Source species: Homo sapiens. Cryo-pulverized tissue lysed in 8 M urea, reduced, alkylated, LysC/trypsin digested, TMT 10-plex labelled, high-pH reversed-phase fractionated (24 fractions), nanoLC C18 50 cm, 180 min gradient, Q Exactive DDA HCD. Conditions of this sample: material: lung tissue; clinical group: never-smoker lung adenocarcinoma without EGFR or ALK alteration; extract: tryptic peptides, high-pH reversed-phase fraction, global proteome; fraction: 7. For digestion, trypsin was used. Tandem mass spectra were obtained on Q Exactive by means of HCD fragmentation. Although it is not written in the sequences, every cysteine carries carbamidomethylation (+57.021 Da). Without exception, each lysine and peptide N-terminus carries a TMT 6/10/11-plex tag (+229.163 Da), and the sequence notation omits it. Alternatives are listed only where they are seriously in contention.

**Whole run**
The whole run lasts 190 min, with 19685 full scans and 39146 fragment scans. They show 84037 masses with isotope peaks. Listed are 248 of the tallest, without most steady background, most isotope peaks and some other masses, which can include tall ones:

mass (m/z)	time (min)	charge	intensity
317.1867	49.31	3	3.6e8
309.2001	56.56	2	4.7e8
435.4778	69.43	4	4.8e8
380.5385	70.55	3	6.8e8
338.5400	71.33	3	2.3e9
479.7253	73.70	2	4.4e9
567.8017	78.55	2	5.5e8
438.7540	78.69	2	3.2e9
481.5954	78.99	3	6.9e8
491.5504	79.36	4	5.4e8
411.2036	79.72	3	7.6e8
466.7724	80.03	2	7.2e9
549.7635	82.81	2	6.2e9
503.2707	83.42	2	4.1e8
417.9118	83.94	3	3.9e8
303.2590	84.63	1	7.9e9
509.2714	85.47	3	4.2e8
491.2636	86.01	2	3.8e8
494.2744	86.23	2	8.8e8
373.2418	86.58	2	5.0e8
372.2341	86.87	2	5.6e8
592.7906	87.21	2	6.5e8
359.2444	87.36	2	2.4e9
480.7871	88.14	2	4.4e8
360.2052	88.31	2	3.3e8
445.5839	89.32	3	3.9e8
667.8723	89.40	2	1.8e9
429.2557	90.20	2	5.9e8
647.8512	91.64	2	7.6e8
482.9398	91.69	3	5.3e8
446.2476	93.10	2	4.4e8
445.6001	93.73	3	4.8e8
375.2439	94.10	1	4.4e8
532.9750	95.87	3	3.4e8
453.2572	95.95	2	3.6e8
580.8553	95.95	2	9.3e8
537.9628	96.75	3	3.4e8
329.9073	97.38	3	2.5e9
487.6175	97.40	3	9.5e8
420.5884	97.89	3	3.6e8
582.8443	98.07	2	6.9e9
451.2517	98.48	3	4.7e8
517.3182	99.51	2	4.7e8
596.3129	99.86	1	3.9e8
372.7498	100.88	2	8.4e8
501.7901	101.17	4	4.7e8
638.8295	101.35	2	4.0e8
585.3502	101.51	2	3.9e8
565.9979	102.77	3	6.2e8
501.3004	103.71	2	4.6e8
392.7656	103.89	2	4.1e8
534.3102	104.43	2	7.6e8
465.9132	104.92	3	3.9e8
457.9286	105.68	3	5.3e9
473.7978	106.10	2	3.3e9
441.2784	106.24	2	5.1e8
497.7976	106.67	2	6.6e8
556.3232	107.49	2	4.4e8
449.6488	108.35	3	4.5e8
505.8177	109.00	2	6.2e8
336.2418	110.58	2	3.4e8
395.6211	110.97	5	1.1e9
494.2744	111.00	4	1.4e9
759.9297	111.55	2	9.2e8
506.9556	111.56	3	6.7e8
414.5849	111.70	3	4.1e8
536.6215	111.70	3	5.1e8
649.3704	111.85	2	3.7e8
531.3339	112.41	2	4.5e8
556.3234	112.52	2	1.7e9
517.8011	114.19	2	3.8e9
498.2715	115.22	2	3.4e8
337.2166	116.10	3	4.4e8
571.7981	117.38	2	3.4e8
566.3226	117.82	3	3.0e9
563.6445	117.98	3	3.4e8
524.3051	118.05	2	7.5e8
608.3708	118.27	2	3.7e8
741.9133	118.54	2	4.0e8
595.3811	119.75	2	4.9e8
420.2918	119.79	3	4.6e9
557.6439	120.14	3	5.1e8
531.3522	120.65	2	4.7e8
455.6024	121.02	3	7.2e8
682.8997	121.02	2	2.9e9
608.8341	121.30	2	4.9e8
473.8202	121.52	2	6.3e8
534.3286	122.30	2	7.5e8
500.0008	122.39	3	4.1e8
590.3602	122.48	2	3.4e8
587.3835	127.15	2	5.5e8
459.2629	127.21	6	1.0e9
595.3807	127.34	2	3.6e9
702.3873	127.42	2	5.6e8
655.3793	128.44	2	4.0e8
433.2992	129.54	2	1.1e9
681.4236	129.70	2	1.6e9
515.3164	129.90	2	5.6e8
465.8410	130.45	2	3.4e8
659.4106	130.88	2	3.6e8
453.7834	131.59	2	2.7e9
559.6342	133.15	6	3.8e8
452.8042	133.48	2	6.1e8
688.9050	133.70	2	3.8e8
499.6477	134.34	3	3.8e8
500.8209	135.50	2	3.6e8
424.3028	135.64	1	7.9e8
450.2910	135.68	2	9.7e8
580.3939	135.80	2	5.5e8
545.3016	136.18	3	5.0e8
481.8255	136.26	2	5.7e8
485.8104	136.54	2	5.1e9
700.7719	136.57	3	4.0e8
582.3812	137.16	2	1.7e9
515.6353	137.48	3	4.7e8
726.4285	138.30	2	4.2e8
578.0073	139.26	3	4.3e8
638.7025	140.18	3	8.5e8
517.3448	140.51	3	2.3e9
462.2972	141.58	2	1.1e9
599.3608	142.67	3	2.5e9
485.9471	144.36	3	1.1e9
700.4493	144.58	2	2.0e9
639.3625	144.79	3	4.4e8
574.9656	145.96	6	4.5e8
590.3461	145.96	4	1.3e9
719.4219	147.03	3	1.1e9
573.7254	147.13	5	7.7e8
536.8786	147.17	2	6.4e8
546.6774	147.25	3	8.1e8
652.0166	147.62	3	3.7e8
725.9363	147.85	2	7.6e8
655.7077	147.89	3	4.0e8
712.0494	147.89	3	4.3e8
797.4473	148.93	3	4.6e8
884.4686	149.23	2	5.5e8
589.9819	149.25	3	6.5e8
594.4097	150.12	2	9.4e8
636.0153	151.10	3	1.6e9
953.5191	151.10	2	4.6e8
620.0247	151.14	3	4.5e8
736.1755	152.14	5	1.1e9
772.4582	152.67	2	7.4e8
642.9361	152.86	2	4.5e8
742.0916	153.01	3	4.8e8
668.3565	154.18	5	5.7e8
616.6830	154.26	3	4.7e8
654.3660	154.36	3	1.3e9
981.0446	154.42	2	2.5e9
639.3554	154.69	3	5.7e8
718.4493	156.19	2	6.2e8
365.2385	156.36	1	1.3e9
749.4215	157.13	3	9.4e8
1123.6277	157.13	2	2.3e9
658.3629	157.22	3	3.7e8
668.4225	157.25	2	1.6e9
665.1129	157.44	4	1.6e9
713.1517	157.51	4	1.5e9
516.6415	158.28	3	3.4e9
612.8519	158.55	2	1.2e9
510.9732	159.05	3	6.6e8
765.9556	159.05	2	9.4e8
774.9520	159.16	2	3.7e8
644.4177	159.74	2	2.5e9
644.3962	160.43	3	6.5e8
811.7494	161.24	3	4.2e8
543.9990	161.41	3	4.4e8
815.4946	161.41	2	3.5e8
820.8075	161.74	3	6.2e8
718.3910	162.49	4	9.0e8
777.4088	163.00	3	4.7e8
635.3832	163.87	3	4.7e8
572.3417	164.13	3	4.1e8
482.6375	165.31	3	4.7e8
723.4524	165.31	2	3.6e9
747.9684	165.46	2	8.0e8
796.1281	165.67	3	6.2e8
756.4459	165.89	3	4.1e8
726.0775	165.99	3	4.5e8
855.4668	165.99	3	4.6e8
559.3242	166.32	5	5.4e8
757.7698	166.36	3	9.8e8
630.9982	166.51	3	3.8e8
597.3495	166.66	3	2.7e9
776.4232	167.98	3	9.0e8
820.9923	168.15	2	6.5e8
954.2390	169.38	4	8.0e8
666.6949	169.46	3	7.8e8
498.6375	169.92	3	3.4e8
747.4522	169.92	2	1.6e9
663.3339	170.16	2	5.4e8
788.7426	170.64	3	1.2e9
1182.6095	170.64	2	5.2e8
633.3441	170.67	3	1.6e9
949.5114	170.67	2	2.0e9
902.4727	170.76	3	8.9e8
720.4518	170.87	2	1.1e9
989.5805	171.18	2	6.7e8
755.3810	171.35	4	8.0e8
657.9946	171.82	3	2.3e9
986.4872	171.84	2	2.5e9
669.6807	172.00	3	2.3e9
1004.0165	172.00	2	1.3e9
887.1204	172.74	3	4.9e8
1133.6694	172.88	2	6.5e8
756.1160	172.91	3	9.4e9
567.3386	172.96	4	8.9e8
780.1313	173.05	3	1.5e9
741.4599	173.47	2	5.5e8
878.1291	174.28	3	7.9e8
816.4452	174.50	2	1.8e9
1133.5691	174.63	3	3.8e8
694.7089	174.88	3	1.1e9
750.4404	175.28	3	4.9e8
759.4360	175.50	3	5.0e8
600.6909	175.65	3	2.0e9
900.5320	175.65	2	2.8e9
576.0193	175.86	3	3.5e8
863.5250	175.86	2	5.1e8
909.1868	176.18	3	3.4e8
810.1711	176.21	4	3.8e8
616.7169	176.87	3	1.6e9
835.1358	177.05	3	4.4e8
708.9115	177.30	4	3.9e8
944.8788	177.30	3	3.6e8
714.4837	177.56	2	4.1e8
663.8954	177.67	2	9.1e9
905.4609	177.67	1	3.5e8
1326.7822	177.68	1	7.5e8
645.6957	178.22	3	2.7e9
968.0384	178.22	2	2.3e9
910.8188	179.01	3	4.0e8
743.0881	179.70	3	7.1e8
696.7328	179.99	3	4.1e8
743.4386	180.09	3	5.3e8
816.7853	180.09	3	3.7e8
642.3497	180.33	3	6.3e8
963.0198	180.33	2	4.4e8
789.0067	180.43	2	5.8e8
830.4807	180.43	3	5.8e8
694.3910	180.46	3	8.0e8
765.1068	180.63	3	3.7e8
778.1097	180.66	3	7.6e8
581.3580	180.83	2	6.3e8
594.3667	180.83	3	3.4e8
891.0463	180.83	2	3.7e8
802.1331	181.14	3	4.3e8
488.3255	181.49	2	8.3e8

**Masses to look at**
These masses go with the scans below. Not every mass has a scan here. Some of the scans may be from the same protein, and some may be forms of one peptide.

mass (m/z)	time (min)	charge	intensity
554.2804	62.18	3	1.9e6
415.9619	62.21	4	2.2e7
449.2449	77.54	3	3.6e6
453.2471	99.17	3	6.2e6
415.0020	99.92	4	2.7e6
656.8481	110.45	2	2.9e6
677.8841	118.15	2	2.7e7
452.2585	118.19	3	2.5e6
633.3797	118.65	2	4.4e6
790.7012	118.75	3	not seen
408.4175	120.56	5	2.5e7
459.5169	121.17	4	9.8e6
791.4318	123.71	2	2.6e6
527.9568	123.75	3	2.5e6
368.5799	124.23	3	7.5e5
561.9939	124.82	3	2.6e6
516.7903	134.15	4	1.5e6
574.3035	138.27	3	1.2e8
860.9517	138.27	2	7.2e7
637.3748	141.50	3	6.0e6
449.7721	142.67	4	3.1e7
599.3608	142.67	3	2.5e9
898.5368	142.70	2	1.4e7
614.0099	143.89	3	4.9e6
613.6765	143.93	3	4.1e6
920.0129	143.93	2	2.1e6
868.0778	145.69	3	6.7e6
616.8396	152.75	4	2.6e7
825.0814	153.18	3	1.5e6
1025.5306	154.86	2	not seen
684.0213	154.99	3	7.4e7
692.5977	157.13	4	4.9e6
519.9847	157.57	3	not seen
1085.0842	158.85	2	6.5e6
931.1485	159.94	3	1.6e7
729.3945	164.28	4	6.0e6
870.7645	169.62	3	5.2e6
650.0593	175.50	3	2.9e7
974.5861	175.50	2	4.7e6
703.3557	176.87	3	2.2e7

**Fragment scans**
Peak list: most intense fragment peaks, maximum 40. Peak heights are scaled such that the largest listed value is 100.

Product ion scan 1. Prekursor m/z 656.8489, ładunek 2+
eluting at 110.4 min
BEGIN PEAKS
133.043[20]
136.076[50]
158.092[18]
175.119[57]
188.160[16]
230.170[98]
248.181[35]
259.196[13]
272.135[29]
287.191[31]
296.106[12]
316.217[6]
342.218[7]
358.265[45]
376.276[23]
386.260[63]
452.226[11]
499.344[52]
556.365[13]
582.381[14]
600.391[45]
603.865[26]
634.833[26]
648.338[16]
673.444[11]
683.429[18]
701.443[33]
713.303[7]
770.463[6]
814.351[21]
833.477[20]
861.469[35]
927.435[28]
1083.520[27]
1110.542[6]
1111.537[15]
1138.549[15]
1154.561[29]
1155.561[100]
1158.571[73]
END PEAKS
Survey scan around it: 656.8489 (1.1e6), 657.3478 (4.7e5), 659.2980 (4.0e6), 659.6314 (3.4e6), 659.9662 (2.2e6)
Top hit: GVLTTCYNR
How sure: confident, 99%
Alternatives: none found
Fragment assignments:
133.043  imm. C(cam)
136.076  imm. Y
158.092  y(1)-NH3
175.119  y(1)
230.170  whole tag
259.196  a(1)
272.135  y(2)-NH3
287.191  b(1)
358.265  a(2)
386.260  b(2)
452.226  y(3)
499.344  b(3)
582.381  b(4)-H2O
600.391  b(4)
648.338  precursor-NH3²⁺
673.444  a(5)
683.429  b(5)-H2O
701.443  b(5)
713.303  y(5)
814.351  y(6)
833.477  a(6)
861.469  b(6)
927.435  y(7)

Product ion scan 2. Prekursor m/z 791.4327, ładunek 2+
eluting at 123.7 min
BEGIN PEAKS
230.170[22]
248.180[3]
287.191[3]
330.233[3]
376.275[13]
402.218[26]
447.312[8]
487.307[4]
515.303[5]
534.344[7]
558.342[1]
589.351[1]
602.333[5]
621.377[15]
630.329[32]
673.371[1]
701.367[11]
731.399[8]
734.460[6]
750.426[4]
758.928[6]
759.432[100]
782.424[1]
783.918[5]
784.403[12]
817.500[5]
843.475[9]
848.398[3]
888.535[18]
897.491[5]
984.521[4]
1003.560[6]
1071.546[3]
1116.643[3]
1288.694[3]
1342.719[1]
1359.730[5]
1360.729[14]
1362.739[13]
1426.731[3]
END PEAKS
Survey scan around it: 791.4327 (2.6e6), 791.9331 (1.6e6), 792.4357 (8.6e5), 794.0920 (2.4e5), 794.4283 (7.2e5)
Top hit: GDIDAM[Oxidation]ISSAK
How sure: confident, 99%
Alternatives: none found
Fragment assignments:
230.170  whole tag
287.191  b(1)
376.275  y(1)
402.218  b(2)
447.312  y(2)
487.307  a(3)
515.303  b(3)
534.344  y(3)
602.333  a(4)
621.377  y(4)
630.329  b(4)
673.371  a(5)
701.367  b(5)
734.460  y(5)
759.432  precursor-CH4SO²⁺
782.424  precursor-H2O²⁺
784.403  b(6)-CH4SO
817.500  y(6)-CH4SO
848.398  b(6)
888.535  y(7)-CH4SO
897.491  b(7)-CH4SO
984.521  b(8)-CH4SO
1003.560  y(8)-CH4SO
1071.546  b(9)-CH4SO
1116.643  y(9)-CH4SO

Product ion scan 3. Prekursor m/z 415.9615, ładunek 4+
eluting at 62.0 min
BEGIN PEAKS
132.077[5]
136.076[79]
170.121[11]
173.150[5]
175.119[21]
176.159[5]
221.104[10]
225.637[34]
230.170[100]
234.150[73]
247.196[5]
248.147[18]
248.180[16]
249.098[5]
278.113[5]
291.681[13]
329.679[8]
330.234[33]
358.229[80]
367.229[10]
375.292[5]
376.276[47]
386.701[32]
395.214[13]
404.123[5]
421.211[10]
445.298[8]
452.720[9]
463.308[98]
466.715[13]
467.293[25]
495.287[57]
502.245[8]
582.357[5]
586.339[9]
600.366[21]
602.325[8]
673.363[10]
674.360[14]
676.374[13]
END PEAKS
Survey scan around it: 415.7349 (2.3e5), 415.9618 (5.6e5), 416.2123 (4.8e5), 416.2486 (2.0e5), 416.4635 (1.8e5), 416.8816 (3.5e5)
Top hit: QHYNCEHSK
How sure: confident, 99%
Alternatives: none found
Fragment assignments:
136.076  imm. Y
230.170  whole tag
248.147  b(2)²⁺
278.113  int YN
291.681  y(3)-H2O²⁺
329.679  b(3)²⁺
330.234  a(1)
358.229  b(1)
376.276  y(1)
386.701  b(4)²⁺
404.123  int NCE
445.298  y(2)-H2O
463.308  y(2)
466.715  b(5)²⁺
467.293  a(2)
495.287  b(2)
502.245  y(6)²⁺
582.357  y(3)-H2O
600.366  y(3)

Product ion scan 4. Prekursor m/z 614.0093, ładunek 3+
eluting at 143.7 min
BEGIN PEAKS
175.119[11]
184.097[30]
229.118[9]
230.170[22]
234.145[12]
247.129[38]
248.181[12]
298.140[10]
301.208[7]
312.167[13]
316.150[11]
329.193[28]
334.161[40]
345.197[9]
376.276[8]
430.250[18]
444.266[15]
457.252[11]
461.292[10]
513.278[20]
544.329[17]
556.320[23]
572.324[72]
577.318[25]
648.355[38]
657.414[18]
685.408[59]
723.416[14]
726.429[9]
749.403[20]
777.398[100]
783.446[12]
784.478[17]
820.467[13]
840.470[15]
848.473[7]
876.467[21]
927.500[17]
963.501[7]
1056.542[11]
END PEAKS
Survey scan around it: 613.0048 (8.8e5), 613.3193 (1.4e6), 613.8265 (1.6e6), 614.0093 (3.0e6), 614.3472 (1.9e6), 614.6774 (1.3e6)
Top hit: NLSLSSSTPPLPSPGR picked at isotope +1
How sure: probable, 85%
Alternatives: none found
Fragment assignments:
175.119  y(1)
230.170  whole tag
312.167  y(3)-NH3
329.193  y(3)
513.278  y(5)
544.329  b(3)
648.355  y(13)²⁺
657.414  b(4)
723.416  y(7)
726.429  b(5)-H2O
820.467  y(8)

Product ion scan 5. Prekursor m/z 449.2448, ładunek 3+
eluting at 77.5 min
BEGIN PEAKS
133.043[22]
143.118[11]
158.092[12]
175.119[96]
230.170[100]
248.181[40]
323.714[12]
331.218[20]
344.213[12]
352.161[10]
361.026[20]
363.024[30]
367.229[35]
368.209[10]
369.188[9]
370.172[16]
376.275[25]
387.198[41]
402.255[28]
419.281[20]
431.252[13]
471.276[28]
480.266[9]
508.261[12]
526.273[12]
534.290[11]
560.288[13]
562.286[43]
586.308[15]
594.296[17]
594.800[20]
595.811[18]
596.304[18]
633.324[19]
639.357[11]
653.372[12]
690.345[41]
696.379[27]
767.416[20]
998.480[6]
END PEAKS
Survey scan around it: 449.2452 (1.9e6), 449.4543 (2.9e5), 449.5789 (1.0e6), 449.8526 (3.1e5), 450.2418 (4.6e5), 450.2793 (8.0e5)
Top hit: TACAGIRPDR
How sure: confident, 99%
Alternatives: none found
Fragment assignments:
133.043  imm. C(cam)
158.092  y(1)-NH3
175.119  y(1)
230.170  whole tag
331.218  b(1)
369.188  y(3)-H2O
370.172  y(3)-NH3
387.198  y(3)
402.255  b(2)
480.266  b(7)²⁺
508.261  y(9)²⁺
526.273  y(4)-NH3
534.290  a(3)
562.286  b(3)
586.308  b(9)²⁺
633.324  b(4)
639.357  y(5)-NH3
690.345  b(5)
696.379  y(6)-NH3
767.416  y(7)-NH3
998.480  y(9)-NH3

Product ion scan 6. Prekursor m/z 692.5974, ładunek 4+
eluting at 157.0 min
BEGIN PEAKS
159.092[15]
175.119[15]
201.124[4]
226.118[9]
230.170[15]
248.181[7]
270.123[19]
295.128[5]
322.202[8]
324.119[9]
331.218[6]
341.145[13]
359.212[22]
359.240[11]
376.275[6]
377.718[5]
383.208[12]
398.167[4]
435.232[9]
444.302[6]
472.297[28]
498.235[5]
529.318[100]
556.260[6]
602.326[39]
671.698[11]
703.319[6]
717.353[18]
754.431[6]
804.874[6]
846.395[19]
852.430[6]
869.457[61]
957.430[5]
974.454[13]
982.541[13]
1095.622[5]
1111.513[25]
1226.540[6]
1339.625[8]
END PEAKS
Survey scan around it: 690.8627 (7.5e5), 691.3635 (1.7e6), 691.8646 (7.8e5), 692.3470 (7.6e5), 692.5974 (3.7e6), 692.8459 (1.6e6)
Top hit: ELGPQDLLWM[Oxidation]LDHQEDGGEALR
How sure: confident, 99%
Alternatives: none found
Fragment assignments:
159.092  imm. W
175.119  y(1)
226.118  int PQ
230.170  whole tag
331.218  a(1)
341.145  int PQD
359.212  b(1)
359.240  y(3)
398.167  int GPQD
444.302  a(2)
472.297  b(2)
529.318  b(3)
556.260  y(10)²⁺
602.326  y(6)
717.353  y(7)
754.431  b(5)
846.395  y(8)
852.430  b(6)-NH3
869.457  b(6)
957.430  y(9)-NH3
974.454  y(9)
982.541  b(7)
1095.622  b(8)
1111.513  y(10)
1226.540  y(11)
1339.625  y(12)

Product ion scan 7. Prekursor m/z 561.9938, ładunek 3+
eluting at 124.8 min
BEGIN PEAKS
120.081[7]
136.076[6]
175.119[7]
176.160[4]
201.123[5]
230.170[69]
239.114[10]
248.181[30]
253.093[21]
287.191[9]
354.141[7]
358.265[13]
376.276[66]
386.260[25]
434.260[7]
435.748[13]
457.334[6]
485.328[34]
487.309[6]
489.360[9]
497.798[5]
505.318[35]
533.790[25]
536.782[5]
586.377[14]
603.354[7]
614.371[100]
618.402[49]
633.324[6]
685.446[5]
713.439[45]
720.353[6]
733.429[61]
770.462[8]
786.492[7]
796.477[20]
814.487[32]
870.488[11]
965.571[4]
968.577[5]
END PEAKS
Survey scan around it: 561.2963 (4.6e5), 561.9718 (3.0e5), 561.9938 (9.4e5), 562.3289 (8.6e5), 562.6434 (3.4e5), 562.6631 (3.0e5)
Top hit: GVVEVTHDLQ[Deamidated]K
How sure: confident, 99%
Alternatives: none found
Fragment assignments:
201.123  int VT
230.170  whole tag
239.114  int TH
253.093  int HD
287.191  b(1)
354.141  int THD
358.265  a(2)
376.276  y(1)
386.260  b(2)
435.748  y(5)²⁺
457.334  a(3)
485.328  b(3)
487.309  y(2)-H2O
505.318  y(2)
533.790  b(8)²⁺
586.377  a(4)
614.371  b(4)
618.402  y(3)
685.446  a(5)
713.439  b(5)
733.429  y(4)
786.492  a(6)
796.477  b(6)-H2O
814.487  b(6)
870.488  y(5)

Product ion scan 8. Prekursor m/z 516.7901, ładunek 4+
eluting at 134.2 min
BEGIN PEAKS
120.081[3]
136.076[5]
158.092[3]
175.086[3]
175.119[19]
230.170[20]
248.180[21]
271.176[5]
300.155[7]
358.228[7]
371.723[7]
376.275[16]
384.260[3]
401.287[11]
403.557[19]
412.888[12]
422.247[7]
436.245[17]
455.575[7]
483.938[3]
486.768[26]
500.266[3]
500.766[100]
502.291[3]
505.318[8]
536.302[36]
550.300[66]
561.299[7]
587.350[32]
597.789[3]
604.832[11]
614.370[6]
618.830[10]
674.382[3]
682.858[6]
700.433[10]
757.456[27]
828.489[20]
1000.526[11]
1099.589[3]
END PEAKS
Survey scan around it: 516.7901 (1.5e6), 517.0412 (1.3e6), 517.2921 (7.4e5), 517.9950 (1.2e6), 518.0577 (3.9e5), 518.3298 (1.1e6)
Top hit: QLRDEEVHAGLGELLR
How sure: confident, 99%
Alternatives: none found
Fragment assignments:
158.092  y(1)-NH3
175.119  y(1)
230.170  whole tag
271.176  y(2)-NH3
300.155  int LGE
358.228  b(1)
371.723  b(4)²⁺
384.260  y(3)-NH3
401.287  y(3)
412.888  b(8)³⁺
436.245  b(5)²⁺
455.575  b(10)³⁺
500.766  b(6)²⁺
550.300  b(7)²⁺
587.350  y(5)
618.830  b(8)²⁺
682.858  b(10)²⁺
700.433  y(6)
757.456  y(7)
828.489  y(8)
1000.526  b(6)
1099.589  b(7)

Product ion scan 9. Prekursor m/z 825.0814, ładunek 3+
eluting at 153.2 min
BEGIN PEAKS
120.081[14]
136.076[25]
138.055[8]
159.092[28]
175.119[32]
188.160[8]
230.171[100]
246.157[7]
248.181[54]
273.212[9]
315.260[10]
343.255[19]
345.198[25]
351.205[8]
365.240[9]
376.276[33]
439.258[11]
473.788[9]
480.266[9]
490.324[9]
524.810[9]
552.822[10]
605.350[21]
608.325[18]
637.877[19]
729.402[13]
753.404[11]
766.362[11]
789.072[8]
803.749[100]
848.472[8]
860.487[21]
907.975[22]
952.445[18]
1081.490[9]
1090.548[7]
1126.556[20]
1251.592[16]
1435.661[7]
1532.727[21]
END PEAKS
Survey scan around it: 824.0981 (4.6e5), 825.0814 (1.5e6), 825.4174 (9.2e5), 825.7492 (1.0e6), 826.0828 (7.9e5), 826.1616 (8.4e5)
Top hit: SYQLRPGTM[Oxidation]IEWGNYWAR
How sure: probable, 90%
Alternatives: none found
Fragment assignments:
136.076  imm. Y
159.092  imm. W
175.119  y(1)
230.171  whole tag
246.157  y(2)
439.258  b(5)²⁺
480.266  b(2)
608.325  b(3)
766.362  y(6)
803.749  precursor-CH4SO³⁺
860.487  b(5)-NH3
952.445  y(7)
1081.490  y(8)
1532.727  y(13)-CH4SO

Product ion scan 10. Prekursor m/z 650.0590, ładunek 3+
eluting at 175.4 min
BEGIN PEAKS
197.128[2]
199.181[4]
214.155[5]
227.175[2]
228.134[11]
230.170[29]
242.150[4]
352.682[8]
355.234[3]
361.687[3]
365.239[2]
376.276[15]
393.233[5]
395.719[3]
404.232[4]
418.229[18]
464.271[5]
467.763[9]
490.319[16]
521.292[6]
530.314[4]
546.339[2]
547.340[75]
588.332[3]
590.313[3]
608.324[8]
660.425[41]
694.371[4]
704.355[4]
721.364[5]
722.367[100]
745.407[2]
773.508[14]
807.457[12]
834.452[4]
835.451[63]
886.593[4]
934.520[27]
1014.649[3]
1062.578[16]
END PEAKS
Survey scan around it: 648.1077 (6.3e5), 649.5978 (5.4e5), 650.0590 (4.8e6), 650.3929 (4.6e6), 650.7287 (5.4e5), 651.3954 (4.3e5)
Top hit: YAGSNIVQLLIGNK
How sure: confident, 99%
Alternatives: none found
Fragment assignments:
199.181  int LL-CO
214.155  int QL-CO
227.175  int LL
228.134  int NI
230.170  whole tag
242.150  int QL
355.234  int QLL
365.239  a(1)
376.276  y(1)
393.233  b(1)
464.271  b(2)
490.319  y(2)
521.292  b(3)
530.314  y(3)-NH3
547.340  y(3)
590.313  b(4)-H2O
608.324  b(4)
660.425  y(4)
694.371  a(5)
704.355  b(5)-H2O
722.367  b(5)
773.508  y(5)
807.457  a(6)
835.451  b(6)
886.593  y(6)
934.520  b(7)
1014.649  y(7)
1062.578  b(8)

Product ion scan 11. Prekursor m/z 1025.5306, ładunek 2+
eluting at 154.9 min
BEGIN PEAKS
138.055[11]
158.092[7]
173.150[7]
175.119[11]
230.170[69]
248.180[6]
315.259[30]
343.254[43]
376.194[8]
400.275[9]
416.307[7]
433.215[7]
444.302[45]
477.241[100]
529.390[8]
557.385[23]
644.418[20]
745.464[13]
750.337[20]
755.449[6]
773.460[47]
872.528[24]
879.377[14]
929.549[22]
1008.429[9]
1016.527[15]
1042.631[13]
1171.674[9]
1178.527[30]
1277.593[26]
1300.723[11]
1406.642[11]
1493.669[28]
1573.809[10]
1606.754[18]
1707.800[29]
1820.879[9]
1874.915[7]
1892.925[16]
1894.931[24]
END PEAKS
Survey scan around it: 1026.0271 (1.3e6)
Top hit: LTLSEVGLEEASDTGSGR
How sure: confident, 99%
Alternatives: none found
Fragment assignments:
158.092  y(1)-NH3
175.119  y(1)
230.170  whole tag
315.259  a(1)
343.254  b(1)
376.194  y(4)
416.307  a(2)
444.302  b(2)
477.241  y(5)
529.390  a(3)
557.385  b(3)
644.418  b(4)
745.464  a(5)
750.337  y(8)
755.449  b(5)-H2O
773.460  b(5)
872.528  b(6)
879.377  y(9)
929.549  b(7)
1008.429  y(10)
1016.527  precursor-H2O²⁺
1042.631  b(8)
1171.674  b(9)
1178.527  y(12)
1277.593  y(13)
1300.723  b(10)
1406.642  y(14)
1493.669  y(15)
1573.809  b(13)
1606.754  y(16)
1707.800  y(17)

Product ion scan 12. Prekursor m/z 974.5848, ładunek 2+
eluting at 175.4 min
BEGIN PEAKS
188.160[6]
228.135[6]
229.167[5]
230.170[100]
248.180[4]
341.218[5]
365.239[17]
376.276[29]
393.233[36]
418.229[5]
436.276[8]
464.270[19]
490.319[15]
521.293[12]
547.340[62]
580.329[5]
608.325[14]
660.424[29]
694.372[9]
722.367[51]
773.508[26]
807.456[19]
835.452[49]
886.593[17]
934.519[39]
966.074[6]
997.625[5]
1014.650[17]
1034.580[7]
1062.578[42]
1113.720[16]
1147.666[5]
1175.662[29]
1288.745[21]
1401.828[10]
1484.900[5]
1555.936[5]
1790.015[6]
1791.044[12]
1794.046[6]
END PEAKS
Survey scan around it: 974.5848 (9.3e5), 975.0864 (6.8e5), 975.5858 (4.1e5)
Same neutral mass as scan 10, at another charge and at about the same time. Shared peaks include that scan's b(8), y(1), y(2), y(3), y(4), y(5), y(6) and y(7).
Top hit: YAGSNIVQLLIGNK
How sure: confident, 99%
Alternatives: none found
Fragment assignments:
228.135  int NI
230.170  whole tag
341.218  int IVQ
365.239  a(1)
376.276  y(1)
393.233  b(1)
436.276  a(2)
464.270  b(2)
490.319  y(2)
521.293  b(3)
547.340  y(3)
580.329  a(4)
608.325  b(4)
660.424  y(4)
694.372  a(5)
722.367  b(5)
773.508  y(5)
807.456  a(6)
835.452  b(6)
886.593  y(6)
934.519  b(7)
966.074  precursor-NH3²⁺
997.625  y(7)-NH3
1014.650  y(7)
1034.580  a(8)
1062.578  b(8)
1113.720  y(8)
1147.666  a(9)
1175.662  b(9)
1288.745  b(10)
1401.828  b(11)
1484.900  y(12)
1555.936  y(13)

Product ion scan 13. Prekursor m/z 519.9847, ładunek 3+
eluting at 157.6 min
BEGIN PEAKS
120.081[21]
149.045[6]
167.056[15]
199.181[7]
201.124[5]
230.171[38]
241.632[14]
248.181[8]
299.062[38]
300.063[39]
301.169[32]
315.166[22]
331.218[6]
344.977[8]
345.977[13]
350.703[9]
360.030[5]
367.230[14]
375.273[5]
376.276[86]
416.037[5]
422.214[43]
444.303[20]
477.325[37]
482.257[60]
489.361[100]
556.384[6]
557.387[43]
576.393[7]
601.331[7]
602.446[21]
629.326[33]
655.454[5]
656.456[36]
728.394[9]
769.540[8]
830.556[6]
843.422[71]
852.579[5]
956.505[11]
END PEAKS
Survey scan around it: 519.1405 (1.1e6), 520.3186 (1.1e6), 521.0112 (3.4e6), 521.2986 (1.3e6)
Top hit: HDFVDLIIK
How sure: confident, 99%
Alternatives: none found
Fragment assignments:
120.081  imm. F
230.171  whole tag
241.632  b(2)²⁺
315.166  b(3)²⁺
367.230  b(1)
376.276  y(1)
422.214  b(5)²⁺
482.257  b(2)
489.361  y(2)
601.331  a(3)
602.446  y(3)
629.326  b(3)
728.394  b(4)
830.556  y(5)
843.422  b(5)
956.505  b(6)
Probably mixed in: TLIVLTNVTK [z=3] - b(2) 444.303, y(2) 477.325, b(3) 557.387, y(3) 576.393, b(4) 656.456, b(5) 769.540

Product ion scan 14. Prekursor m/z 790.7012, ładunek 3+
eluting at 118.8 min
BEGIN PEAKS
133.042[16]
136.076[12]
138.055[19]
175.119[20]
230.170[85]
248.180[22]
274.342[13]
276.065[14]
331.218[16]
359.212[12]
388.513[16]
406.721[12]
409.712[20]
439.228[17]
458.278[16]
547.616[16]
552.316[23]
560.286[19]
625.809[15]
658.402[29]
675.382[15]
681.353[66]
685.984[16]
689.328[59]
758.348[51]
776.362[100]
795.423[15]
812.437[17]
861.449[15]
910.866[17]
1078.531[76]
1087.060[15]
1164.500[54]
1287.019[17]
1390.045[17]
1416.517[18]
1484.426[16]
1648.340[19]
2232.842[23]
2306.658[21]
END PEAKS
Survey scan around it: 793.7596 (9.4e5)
Top hit: GGSEESLCDQPYHEIYTR
How sure: confident, 99%
Alternatives: none found
Fragment assignments:
133.042  imm. C(cam)
136.076  imm. Y
175.119  y(1)
230.170  whole tag
276.065  int CD
409.712  y(6)²⁺
439.228  y(3)
552.316  y(4)
560.286  b(4)
681.353  y(5)
689.328  b(5)
758.348  b(6)-H2O
776.362  b(6)
1078.531  y(8)
1164.500  b(9)

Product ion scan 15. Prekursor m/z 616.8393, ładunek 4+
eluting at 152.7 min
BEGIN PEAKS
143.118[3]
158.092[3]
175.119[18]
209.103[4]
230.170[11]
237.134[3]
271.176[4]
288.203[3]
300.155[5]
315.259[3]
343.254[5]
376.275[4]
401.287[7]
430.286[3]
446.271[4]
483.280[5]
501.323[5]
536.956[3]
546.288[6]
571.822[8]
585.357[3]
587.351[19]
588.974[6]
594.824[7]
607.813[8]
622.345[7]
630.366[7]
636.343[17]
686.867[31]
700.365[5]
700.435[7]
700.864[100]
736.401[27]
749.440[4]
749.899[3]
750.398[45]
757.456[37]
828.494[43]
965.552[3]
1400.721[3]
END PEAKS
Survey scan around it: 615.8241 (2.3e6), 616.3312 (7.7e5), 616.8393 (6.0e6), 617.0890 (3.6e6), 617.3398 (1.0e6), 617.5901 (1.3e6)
Compared with scan 8, the neutral mass is about 400.20 Da heavier. Recurring here: that scan's y(1), y(3), y(5), y(6), y(7) and y(8). Moved by the same mass, divided by the ion's charge: scan 8's b(4)²⁺ to 571.822 (b(8)²⁺ here), b(5)²⁺ to 636.343 (b(9)²⁺ here), b(6) to 1400.721 (b(10) here), b(6)²⁺ to 700.864 (b(10)²⁺ here), b(7)²⁺ to 750.398 (b(11)²⁺ here).
Top hit: LSAEQLRDEEVHAGLGELLR
How sure: confident, 99%
Alternatives: none found
Fragment assignments:
158.092  y(1)-NH3
175.119  y(1)
209.103  int HA
230.170  whole tag
237.134  int VH
271.176  y(2)-NH3
288.203  y(2)
300.155  int LGE
315.259  a(1)
343.254  b(1)
401.287  y(3)
430.286  b(2)
483.280  y(9)²⁺
501.323  b(3)
546.288  b(12)³⁺
571.822  b(8)²⁺
587.351  y(5)
588.974  b(14)³⁺
630.366  b(4)
636.343  b(9)²⁺
700.435  y(6)
700.864  b(10)²⁺
750.398  b(11)²⁺
757.456  y(7)
828.494  y(8)
965.552  y(9)
1400.721  b(10)

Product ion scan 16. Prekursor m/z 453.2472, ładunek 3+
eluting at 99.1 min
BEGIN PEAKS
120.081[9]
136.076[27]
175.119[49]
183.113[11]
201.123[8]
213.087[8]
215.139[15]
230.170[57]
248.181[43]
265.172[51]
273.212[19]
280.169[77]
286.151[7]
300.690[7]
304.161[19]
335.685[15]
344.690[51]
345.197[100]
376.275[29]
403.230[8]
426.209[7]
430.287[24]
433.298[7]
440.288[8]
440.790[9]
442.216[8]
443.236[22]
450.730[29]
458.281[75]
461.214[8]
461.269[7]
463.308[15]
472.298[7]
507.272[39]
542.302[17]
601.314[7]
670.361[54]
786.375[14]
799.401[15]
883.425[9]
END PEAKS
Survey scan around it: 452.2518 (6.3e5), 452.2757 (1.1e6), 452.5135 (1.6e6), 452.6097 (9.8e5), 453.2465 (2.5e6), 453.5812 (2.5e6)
Top hit: DLPDEVRER
How sure: confident, 99%
Alternatives: none found
Fragment assignments:
175.119  y(1)
213.087  int PD
230.170  whole tag
280.169  y(4)²⁺
286.151  y(2)-H2O
304.161  y(2)
335.685  y(5)-H2O²⁺
344.690  y(5)²⁺
345.197  b(1)
430.287  a(2)
442.216  y(7)-NH3²⁺
443.236  y(3)-NH3
450.730  y(7)²⁺
458.281  b(2)
507.272  y(8)²⁺
542.302  y(4)-NH3
670.361  b(4)
786.375  y(6)-NH3
799.401  b(5)
883.425  y(7)-NH3

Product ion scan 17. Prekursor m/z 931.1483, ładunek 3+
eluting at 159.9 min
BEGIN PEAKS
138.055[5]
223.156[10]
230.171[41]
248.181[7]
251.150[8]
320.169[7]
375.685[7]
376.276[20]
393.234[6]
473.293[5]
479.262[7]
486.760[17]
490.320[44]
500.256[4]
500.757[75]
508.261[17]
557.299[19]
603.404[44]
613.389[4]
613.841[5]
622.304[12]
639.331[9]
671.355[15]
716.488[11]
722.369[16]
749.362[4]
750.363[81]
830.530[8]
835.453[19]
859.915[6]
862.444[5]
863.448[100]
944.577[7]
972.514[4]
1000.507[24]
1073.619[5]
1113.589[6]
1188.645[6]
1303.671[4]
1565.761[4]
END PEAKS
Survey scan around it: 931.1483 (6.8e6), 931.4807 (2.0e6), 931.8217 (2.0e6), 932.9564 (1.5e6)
Top hit: YDNQIHIIDFDDENNIINK
How sure: confident, 99%
Alternatives: none found
Fragment assignments:
223.156  int IH-CO
230.171  whole tag
251.150  int IH
376.276  y(1)
393.234  b(1)
473.293  y(2)-NH3
479.262  int HIID
490.320  y(2)
500.757  b(6)²⁺
508.261  b(2)
557.299  b(7)²⁺
603.404  y(3)
613.841  b(8)²⁺
622.304  b(3)
671.355  b(9)²⁺
716.488  y(4)
722.369  a(4)
750.363  b(4)
830.530  y(5)
835.453  a(5)
859.915  b(12)²⁺
863.448  b(5)
944.577  y(6)
972.514  a(6)
1000.507  b(6)
1073.619  y(7)
1113.589  b(7)
1188.645  y(8)
1303.671  y(9)
1565.761  y(11)

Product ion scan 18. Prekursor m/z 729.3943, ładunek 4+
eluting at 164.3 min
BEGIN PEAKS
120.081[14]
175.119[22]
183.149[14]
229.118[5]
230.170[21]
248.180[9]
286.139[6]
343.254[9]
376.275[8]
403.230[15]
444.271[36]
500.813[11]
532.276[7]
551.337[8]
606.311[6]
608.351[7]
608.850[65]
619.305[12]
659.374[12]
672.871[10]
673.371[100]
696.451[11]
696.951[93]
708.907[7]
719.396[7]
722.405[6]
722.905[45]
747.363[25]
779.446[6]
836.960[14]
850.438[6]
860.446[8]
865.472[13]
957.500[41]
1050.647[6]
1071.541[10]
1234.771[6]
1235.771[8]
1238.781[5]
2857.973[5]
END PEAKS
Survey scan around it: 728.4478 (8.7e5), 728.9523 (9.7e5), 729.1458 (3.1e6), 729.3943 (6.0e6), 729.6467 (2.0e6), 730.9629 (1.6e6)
Top hit: KANDITDEVLDGLNPIQTDVER picked at isotope +1
How sure: confident, 99%
Alternatives: none found
Fragment assignments:
175.119  y(1)
229.118  int DI
230.170  whole tag
286.139  int LDG
403.230  y(3)
444.271  b(4)²⁺
500.813  b(5)²⁺
551.337  b(6)²⁺
608.850  b(7)²⁺
619.305  y(5)
673.371  b(8)²⁺
722.905  b(9)²⁺
747.363  y(6)
779.446  b(10)²⁺
836.960  b(11)²⁺
860.446  y(7)
865.472  b(12)²⁺
957.500  y(8)
1071.541  y(9)

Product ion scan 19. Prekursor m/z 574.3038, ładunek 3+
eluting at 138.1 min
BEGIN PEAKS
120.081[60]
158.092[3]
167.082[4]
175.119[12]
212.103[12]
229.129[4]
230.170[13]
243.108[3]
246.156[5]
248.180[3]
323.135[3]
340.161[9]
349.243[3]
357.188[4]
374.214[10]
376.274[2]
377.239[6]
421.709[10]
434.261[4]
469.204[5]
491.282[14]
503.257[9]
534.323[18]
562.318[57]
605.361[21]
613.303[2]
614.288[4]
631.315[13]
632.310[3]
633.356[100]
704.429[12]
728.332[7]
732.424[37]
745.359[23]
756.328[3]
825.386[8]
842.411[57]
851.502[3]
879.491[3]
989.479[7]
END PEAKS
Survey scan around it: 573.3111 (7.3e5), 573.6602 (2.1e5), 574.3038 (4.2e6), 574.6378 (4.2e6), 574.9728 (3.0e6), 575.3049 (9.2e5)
Top hit: FGGAAVFPNQEQAR
How sure: confident, 99%
Alternatives: none found
Fragment assignments:
120.081  imm. F
158.092  y(1)-NH3
175.119  y(1)
212.103  int PN
229.129  y(2)-NH3
230.170  whole tag
243.108  int NQ
246.156  y(2)
340.161  int PNQ
349.243  a(1)
357.188  y(3)-NH3
374.214  y(3)
377.239  b(1)
421.709  y(7)²⁺
434.261  b(2)
469.204  int PNQE
491.282  b(3)
503.257  y(4)
534.323  a(4)
562.318  b(4)
605.361  a(5)
613.303  y(5)-H2O
614.288  y(5)-NH3
631.315  y(5)
633.356  b(5)
704.429  a(6)
728.332  y(6)-NH3
732.424  b(6)
745.359  y(6)
825.386  y(7)-NH3
842.411  y(7)
851.502  a(7)
879.491  b(7)
989.479  y(8)

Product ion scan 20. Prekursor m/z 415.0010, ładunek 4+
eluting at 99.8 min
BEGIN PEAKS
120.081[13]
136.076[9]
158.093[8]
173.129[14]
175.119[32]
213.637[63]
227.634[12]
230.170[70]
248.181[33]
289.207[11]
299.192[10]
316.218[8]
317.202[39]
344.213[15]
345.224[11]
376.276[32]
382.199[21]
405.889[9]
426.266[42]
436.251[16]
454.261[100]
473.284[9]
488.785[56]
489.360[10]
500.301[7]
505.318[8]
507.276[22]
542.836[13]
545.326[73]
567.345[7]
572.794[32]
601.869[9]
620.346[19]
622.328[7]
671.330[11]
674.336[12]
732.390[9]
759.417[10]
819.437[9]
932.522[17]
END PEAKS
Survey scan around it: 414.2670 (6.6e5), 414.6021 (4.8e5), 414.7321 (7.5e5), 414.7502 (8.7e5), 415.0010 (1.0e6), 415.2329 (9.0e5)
Top hit: SHILSIRDEK picked at isotope +1
How sure: confident, 99%
Alternatives: none found
Fragment assignments:
227.634  b(2)²⁺
230.170  whole tag
289.207  a(1)
317.202  b(1)
376.276  y(1)
426.266  a(2)
436.251  b(2)-H2O
454.261  b(2)
488.785  y(6)²⁺
505.318  y(2)
545.326  y(7)²⁺
567.345  b(3)
601.869  y(8)²⁺
620.346  y(3)
759.417  y(4)-NH3

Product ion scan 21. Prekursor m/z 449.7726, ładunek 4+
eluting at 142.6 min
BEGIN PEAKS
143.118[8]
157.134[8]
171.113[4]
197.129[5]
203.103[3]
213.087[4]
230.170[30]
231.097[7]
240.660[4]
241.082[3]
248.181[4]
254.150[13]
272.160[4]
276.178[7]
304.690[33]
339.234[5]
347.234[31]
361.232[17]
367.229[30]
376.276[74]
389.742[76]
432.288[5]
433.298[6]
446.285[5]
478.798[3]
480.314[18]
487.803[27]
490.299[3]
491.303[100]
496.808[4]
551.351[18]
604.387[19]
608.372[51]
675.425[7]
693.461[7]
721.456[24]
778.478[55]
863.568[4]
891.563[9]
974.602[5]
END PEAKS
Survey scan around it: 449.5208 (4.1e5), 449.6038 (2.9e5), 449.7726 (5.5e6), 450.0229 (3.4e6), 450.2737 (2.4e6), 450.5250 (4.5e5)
Top hit: HLAGLGLTEAIDK
How sure: confident, 99%
Alternatives: none found
Fragment assignments:
143.118  int GL-CO
171.113  int GL
203.103  int TE-CO
213.087  int TE-H2O
230.170  whole tag
231.097  int TE
240.660  b(2)²⁺
254.150  int GLT-H2O
272.160  int GLT
276.178  b(3)²⁺
304.690  b(4)²⁺
339.234  a(1)
361.232  b(5)²⁺
367.229  b(1)
376.276  y(1)
389.742  b(6)²⁺
446.285  b(7)²⁺
480.314  b(2)
487.803  b(8)-H2O²⁺
491.303  y(2)
496.808  b(8)²⁺
551.351  b(3)
604.387  y(3)
608.372  b(4)
675.425  y(4)
693.461  a(5)
721.456  b(5)
778.478  b(6)
863.568  a(7)
891.563  b(7)
974.602  b(8)-H2O

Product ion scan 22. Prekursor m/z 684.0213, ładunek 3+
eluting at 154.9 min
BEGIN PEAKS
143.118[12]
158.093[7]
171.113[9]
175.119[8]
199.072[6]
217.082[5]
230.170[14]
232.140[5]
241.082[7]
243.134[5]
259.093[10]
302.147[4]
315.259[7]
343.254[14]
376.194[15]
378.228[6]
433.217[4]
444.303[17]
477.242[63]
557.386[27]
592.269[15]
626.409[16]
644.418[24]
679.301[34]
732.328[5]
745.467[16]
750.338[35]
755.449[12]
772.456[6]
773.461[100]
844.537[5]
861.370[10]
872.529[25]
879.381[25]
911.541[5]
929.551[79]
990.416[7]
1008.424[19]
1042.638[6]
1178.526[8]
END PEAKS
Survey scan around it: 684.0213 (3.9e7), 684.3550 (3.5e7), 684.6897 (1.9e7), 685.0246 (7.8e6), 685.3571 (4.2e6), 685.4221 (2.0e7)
Same neutral mass as scan 11, at another charge and at about the same time. Recurring here: that scan's b(8), y(1), y(4), y(5), y(8), y(9), y(10) and y(12).
Top hit: LTLSEVGLEEASDTGSGR
How sure: confident, 99%
Alternatives: none found
Fragment assignments:
143.118  int GL-CO
158.093  y(1)-NH3
171.113  int GL
175.119  y(1)
199.072  int SE-H2O
217.082  int SE
230.170  whole tag
232.140  y(2)
241.082  int EE-H2O
243.134  int LE
259.093  int EE
302.147  y(3)-NH3
315.259  a(1)
343.254  b(1)
376.194  y(4)
444.303  b(2)
477.242  y(5)
557.386  b(3)
592.269  y(6)
626.409  b(4)-H2O
644.418  b(4)
679.301  y(7)
732.328  y(8)-H2O
745.467  a(5)
750.338  y(8)
755.449  b(5)-H2O
773.461  b(5)
844.537  a(6)
861.370  y(9)-H2O
872.529  b(6)
879.381  y(9)
911.541  b(7)-H2O
929.551  b(7)
990.416  y(10)-H2O
1008.424  y(10)
1042.638  b(8)
1178.526  y(12)

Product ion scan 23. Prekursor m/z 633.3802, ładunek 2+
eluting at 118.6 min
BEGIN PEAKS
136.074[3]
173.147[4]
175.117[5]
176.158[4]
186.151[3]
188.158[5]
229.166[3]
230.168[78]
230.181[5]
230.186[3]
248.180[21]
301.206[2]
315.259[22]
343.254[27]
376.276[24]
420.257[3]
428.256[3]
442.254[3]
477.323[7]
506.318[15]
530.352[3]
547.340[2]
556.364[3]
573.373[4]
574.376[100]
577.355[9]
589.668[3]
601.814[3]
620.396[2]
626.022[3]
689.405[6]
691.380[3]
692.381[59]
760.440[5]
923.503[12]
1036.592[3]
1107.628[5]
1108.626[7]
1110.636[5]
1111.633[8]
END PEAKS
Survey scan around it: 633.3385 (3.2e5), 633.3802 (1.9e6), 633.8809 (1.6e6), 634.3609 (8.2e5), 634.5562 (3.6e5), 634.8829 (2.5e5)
Top hit: IYADPTK
How sure: confident, 99%
Alternatives: none found
Fragment assignments:
136.074  imm. Y
230.168  whole tag
315.259  a(1)
343.254  b(1)
376.276  y(1)
477.323  y(2)
506.318  b(2)
556.364  y(3)-H2O
574.376  y(3)
577.355  b(3)
689.405  y(4)
692.381  b(4)
760.440  y(5)
923.503  y(6)

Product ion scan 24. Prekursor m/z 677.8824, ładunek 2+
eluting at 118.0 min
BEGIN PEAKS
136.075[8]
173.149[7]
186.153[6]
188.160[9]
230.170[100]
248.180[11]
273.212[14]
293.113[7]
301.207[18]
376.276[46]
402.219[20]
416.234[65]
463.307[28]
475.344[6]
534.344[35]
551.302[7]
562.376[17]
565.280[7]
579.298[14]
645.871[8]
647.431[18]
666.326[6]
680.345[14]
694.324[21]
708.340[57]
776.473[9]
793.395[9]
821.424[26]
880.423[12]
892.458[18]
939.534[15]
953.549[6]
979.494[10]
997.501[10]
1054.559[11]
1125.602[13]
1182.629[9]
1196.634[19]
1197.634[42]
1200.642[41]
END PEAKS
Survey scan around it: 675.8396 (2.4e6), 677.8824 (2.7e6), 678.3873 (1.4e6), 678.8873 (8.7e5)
Top hit: ADYEIASK
How sure: confident, 99%
Alternatives: none found
Fragment assignments:
136.075  imm. Y
230.170  whole tag
273.212  a(1)
293.113  int YE
301.207  b(1)
376.276  y(1)
416.234  b(2)
463.307  y(2)
534.344  y(3)
551.302  a(3)
579.298  b(3)
647.431  y(4)
680.345  a(4)
708.340  b(4)
776.473  y(5)
821.424  b(5)
892.458  b(6)
939.534  y(6)
979.494  b(7)
1054.559  y(7)

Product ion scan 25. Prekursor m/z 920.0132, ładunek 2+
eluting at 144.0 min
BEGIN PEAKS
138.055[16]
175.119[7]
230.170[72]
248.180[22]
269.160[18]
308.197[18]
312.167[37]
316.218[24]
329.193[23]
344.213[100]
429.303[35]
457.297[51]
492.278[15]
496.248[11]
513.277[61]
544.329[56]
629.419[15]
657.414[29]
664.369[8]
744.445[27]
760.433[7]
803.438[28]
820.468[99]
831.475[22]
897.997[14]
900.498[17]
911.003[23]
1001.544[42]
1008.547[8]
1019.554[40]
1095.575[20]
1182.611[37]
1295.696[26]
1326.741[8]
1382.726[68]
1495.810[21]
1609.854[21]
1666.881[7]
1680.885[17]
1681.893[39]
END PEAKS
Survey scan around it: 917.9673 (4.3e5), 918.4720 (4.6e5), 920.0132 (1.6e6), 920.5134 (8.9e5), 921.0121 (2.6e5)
Top hit: NLSLSSSTPPLPSPGR
How sure: confident, 99%
Alternatives: none found
Fragment assignments:
175.119  y(1)
230.170  whole tag
308.197  int PPL
312.167  y(3)-NH3
316.218  a(1)
329.193  y(3)
344.213  b(1)
429.303  a(2)
457.297  b(2)
492.278  int PPLPS
496.248  y(5)-NH3
513.277  y(5)
544.329  b(3)
629.419  a(4)
657.414  b(4)
744.445  b(5)
803.438  y(8)-NH3
820.468  y(8)
831.475  b(6)
900.498  b(7)-H2O
911.003  precursor-H2O²⁺
1001.544  b(8)-H2O
1008.547  y(10)
1019.554  b(8)
1095.575  y(11)
1182.611  y(12)
1295.696  y(13)
1326.741  b(11)
1382.726  y(14)
1495.810  y(15)

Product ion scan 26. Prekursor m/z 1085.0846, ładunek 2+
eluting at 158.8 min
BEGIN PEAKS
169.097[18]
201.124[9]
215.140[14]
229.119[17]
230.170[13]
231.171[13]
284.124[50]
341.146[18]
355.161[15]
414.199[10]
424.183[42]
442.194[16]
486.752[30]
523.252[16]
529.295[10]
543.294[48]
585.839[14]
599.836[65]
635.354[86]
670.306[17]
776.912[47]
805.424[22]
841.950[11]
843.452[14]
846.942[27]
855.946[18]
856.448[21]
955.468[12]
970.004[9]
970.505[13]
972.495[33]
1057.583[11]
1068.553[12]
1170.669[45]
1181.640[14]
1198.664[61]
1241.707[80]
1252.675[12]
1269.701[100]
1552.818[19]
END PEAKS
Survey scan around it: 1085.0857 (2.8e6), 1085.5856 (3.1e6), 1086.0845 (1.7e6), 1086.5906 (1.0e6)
Top hit: AREQEELLAPADGTVELV
How sure: probable, 90%
Alternatives: none found
Fragment assignments:
169.097  int AP
201.124  int TV
229.119  int VE
230.170  whole tag
231.171  y(2)
284.124  int PAD
341.146  int PADG
355.161  int APAD
442.194  int PADGT
635.354  b(9)²⁺
776.912  b(12)²⁺
805.424  b(13)²⁺
843.452  b(5)
846.942  b(14)-H2O²⁺
855.946  b(14)²⁺
856.448  b(14)²⁺ isotope
955.468  b(6)-NH3
970.004  b(16)²⁺
970.505  b(16)²⁺ isotope
972.495  b(6)
1068.553  b(7)-NH3
1170.669  a(8)
1181.640  b(8)-NH3
1198.664  b(8)
1241.707  a(9)
1252.675  b(9)-NH3
1269.701  b(9)
1552.818  b(12)

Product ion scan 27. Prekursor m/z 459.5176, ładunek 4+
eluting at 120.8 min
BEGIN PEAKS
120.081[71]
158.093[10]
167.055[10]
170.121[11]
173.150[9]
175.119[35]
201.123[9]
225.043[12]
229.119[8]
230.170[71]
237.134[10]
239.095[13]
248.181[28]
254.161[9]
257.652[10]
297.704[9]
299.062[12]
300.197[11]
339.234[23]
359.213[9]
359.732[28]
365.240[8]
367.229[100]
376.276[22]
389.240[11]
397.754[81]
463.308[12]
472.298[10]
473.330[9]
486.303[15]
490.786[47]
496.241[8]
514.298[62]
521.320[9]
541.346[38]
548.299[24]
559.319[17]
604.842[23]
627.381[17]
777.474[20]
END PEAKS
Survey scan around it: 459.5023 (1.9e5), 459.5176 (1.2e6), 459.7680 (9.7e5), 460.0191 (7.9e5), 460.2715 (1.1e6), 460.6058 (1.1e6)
Top hit: HFLLDGEPRPVAVR
How sure: confident, 99%
Alternatives: none found
Fragment assignments:
120.081  imm. F
158.093  y(1)-NH3
175.119  y(1)
201.123  int LD-CO
229.119  int LD
230.170  whole tag
254.161  int PR
257.652  b(2)²⁺
339.234  a(1)
367.229  b(1)
389.240  y(7)-NH3²⁺
397.754  y(7)²⁺
486.303  a(2)
490.786  y(9)²⁺
514.298  b(2)
521.320  int PRPVA
541.346  y(5)
548.299  y(10)²⁺
604.842  y(11)²⁺
627.381  b(3)
777.474  y(7)-NH3

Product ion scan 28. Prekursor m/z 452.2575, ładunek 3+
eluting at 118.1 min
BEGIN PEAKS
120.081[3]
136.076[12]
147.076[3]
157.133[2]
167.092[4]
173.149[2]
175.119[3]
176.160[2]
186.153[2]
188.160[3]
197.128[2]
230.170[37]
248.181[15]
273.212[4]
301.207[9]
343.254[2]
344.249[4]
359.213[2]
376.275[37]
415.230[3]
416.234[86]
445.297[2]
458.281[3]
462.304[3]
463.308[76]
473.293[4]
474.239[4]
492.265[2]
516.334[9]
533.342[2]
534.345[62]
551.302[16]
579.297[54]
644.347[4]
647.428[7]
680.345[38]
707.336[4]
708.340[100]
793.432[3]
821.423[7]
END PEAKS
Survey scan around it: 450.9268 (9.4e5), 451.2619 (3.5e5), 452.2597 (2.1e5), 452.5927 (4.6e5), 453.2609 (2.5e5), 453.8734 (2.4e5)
Same neutral mass as scan 24, in a different charge state and at about the same time. The peaks in common include scan 24's b(2), b(3), b(4), b(5), y(1), y(2), y(3) and y(4).
Top hit: ADYEIASK
How sure: confident, 99%
Alternatives: none found
Fragment assignments:
136.076  imm. Y
230.170  whole tag
273.212  a(1)
301.207  b(1)
376.275  y(1)
416.234  b(2)
445.297  y(2)-H2O
463.308  y(2)
516.334  y(3)-H2O
534.345  y(3)
551.302  a(3)
579.297  b(3)
647.428  y(4)
680.345  a(4)
708.340  b(4)
793.432  a(5)
821.423  b(5)

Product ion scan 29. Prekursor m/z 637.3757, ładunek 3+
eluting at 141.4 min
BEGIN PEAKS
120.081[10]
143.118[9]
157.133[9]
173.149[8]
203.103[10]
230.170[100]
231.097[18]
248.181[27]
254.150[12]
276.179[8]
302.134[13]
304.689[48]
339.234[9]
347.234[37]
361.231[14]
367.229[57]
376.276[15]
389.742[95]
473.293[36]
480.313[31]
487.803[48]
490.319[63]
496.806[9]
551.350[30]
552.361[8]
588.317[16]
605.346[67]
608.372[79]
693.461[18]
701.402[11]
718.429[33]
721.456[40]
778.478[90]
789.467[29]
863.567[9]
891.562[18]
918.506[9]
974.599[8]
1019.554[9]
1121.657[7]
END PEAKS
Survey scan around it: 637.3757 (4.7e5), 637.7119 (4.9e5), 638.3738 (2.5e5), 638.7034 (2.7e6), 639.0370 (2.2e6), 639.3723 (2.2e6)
Compared with scan 21, this peptide measures about 114.04 Da heavier. Shared peaks include that scan's b(4), b(4)²⁺, b(5), b(5)²⁺, b(6), b(6)²⁺, b(7) and b(8)²⁺. Shifted by that mass: scan 21's y(1) to 490.319 (y(2) here), y(2) to 605.346 (y(3) here), y(3) to 718.429 (y(4) here), y(4) to 789.467 (y(5) here).
Top hit: HLAGLGLTEAIDKN
How sure: confident, 99%
Alternatives: none found
Fragment assignments:
203.103  int TE-CO
230.170  whole tag
231.097  int TE
276.179  b(3)²⁺
302.134  int TEA
304.689  b(4)²⁺
339.234  a(1)
361.231  b(5)²⁺
367.229  b(1)
389.742  b(6)²⁺
473.293  y(2)-NH3
480.313  b(2)
487.803  b(8)-H2O²⁺
490.319  y(2)
496.806  b(8)²⁺
551.350  b(3)
588.317  y(3)-NH3
605.346  y(3)
608.372  b(4)
693.461  a(5)
701.402  y(4)-NH3
718.429  y(4)
721.456  b(5)
778.478  b(6)
789.467  y(5)
863.567  a(7)
891.562  b(7)
918.506  y(6)
974.599  b(8)-H2O
1019.554  y(7)
1121.657  b(9)

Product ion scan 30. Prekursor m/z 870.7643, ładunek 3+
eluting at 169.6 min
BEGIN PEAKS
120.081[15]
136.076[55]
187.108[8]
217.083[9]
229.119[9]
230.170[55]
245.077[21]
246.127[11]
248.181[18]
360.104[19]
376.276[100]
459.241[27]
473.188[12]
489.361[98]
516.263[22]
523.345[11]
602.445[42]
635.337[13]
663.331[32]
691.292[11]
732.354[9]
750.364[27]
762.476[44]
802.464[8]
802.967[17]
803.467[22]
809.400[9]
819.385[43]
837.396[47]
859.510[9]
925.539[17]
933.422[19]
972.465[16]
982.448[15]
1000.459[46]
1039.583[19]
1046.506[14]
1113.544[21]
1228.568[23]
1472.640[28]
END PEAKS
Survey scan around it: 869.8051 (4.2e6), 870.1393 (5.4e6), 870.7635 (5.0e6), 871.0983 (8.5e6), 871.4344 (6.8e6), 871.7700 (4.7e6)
Top hit: NDGFSSYLDEDVNYCILK
How sure: confident, 99%
Alternatives: none found
Fragment assignments:
120.081  imm. F
136.076  imm. Y
217.083  int DE-CO
229.119  int LD
230.170  whole tag
245.077  int DE
360.104  int DED
376.276  y(1)
459.241  b(2)
473.188  int LDED
489.361  y(2)
516.263  b(3)
602.445  y(3)
635.337  a(4)
663.331  b(4)
732.354  b(5)-H2O
750.364  b(5)
762.476  y(4)
809.400  a(6)
819.385  b(6)-H2O
837.396  b(6)
925.539  y(5)
972.465  a(7)
982.448  b(7)-H2O
1000.459  b(7)
1039.583  y(6)
1113.544  b(8)
1228.568  b(9)
1472.640  b(11)

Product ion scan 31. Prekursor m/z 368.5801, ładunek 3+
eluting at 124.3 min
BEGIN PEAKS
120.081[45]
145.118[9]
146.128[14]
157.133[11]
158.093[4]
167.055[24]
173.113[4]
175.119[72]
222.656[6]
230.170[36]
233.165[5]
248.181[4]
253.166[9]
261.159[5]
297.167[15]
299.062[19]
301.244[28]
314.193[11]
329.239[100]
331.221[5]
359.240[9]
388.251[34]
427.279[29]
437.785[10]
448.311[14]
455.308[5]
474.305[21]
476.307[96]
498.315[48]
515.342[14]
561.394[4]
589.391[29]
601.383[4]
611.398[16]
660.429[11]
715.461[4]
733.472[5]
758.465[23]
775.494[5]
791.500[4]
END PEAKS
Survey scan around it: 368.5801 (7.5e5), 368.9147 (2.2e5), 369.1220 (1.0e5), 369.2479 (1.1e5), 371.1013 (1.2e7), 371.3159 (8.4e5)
Top hit: VFLAIRR
How sure: confident, 99%
Alternatives: none found
Fragment assignments:
120.081  imm. F
158.093  y(1)-NH3
175.119  y(1)
222.656  y(3)²⁺
230.170  whole tag
233.165  int FL-CO
261.159  int FL
301.244  a(1)
314.193  y(2)-NH3
329.239  b(1)
331.221  y(2)
388.251  y(6)²⁺
427.279  y(3)-NH3
448.311  a(2)
476.307  b(2)
498.315  y(4)-NH3
515.342  y(4)
561.394  a(3)
589.391  b(3)
611.398  y(5)-NH3
660.429  b(4)
758.465  y(6)-NH3
775.494  y(6)

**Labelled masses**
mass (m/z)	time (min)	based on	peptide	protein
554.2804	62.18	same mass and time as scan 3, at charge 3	QHYNCEHSK	SERPINH1
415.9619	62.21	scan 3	QHYNCEHSK	SERPINH1
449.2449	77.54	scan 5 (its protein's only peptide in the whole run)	TACAGIRPDR	ME2 (rests on one peptide)
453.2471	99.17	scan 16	DLPDEVRER	PPP6R3
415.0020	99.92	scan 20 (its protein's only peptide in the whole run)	SHILSIRDEK picked at isotope +1	LY75 (rests on one peptide)
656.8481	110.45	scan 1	GVLTTCYNR	EIPR1
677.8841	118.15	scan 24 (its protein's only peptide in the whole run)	ADYEIASK	LUC7L (or a close relative) (rests on one peptide)
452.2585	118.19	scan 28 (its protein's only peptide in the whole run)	ADYEIASK	LUC7L (or a close relative) (rests on one peptide)
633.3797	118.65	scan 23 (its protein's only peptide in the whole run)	IYADPTK	GTF3C5 (rests on one peptide)
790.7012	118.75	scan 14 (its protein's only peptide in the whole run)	GGSEESLCDQPYHEIYTR	LY75 (rests on one peptide)
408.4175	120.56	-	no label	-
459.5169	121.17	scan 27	HFLLDGEPRPVAVR	LAMA3
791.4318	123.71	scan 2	GDIDAM[Oxidation]ISSAK	LAMA3
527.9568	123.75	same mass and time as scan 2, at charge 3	GDIDAM[Oxidation]ISSAK	LAMA3
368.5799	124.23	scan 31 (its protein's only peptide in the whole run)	VFLAIRR	STC1 (rests on one peptide)
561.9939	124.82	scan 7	GVVEVTHDLQ[Deamidated]K	SERPINH1
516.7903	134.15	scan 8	QLRDEEVHAGLGELLR	SERPINH1
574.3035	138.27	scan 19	FGGAAVFPNQEQAR	TYMP
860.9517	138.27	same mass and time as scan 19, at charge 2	FGGAAVFPNQEQAR	TYMP
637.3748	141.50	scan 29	HLAGLGLTEAIDKN	SERPINH1
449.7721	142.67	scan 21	HLAGLGLTEAIDK	SERPINH1
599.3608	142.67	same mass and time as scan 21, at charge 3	HLAGLGLTEAIDK	SERPINH1
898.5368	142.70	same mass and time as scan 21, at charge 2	HLAGLGLTEAIDK	SERPINH1
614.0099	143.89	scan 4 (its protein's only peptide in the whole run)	NLSLSSSTPPLPSPGR picked at isotope +1	WIPF1 (rests on one peptide)
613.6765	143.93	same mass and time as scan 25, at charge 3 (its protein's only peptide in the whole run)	NLSLSSSTPPLPSPGR	WIPF1 (rests on one peptide)
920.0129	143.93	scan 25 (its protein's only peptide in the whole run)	NLSLSSSTPPLPSPGR	WIPF1 (rests on one peptide)
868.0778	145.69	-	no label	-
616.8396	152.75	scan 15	LSAEQLRDEEVHAGLGELLR	SERPINH1
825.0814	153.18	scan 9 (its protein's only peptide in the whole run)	SYQLRPGTM[Oxidation]IEWGNYWAR	NIPSNAP2 (rests on one peptide)
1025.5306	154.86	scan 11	LTLSEVGLEEASDTGSGR	LAMA3
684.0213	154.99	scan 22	LTLSEVGLEEASDTGSGR	LAMA3
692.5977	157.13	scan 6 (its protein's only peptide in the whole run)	ELGPQDLLWM[Oxidation]LDHQEDGGEALR	FCSK (rests on one peptide)
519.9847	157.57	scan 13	HDFVDLIIK	PPP6R3
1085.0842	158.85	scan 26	AREQEELLAPADGTVELV	TYMP
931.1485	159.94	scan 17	YDNQIHIIDFDDENNIINK	EIPR1
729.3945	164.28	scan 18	KANDITDEVLDGLNPIQTDVER picked at isotope +1	LAMA3
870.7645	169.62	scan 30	NDGFSSYLDEDVNYCILK	GPR107
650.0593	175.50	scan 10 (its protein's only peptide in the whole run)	YAGSNIVQLLIGNK	RAB43 (rests on one peptide)
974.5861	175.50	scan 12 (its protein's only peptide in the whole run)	YAGSNIVQLLIGNK	RAB43 (rests on one peptide)
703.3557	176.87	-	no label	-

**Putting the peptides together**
- Scans 1 and 17: 2 peptides of EARP and GARP complex-interacting protein 1 (EIPR1, Q53HC9). These scans cover residues 39-57 and 78-86 of its 387 residues.
- Scans 2, 11, 18, 22 and 27: 4 peptides of Laminin subunit alpha-3 (LAMA3, Q16787). These scans cover residues 912-925, 1629-1646, 2279-2289 and 2294-2315 of its 3333 residues.
- Scans 3, 7, 8, 15, 21 and 29: 6 peptides of Serpin H1 (SERPINH1, P50454). These scans cover residues 97-116, 152-160 and 309-333 of its 418 residues.
- Scans 13 and 16: 2 peptides of Serine/threonine-protein phosphatase 6 regulatory subunit 3 (PPP6R3, Q5H9R7). These scans cover residues 147-155 and 487-495 of its 873 residues.
- Scans 14 and 20: 2 peptides of Lymphocyte antigen 75 (LY75, O60449). These scans cover residues 143-160 and 1284-1293 of its 1722 residues.
- Scans 19 and 26: 2 peptides of Thymidine phosphorylase (TYMP, P19971). These scans cover residues 236-249 and 375-392 of its 482 residues.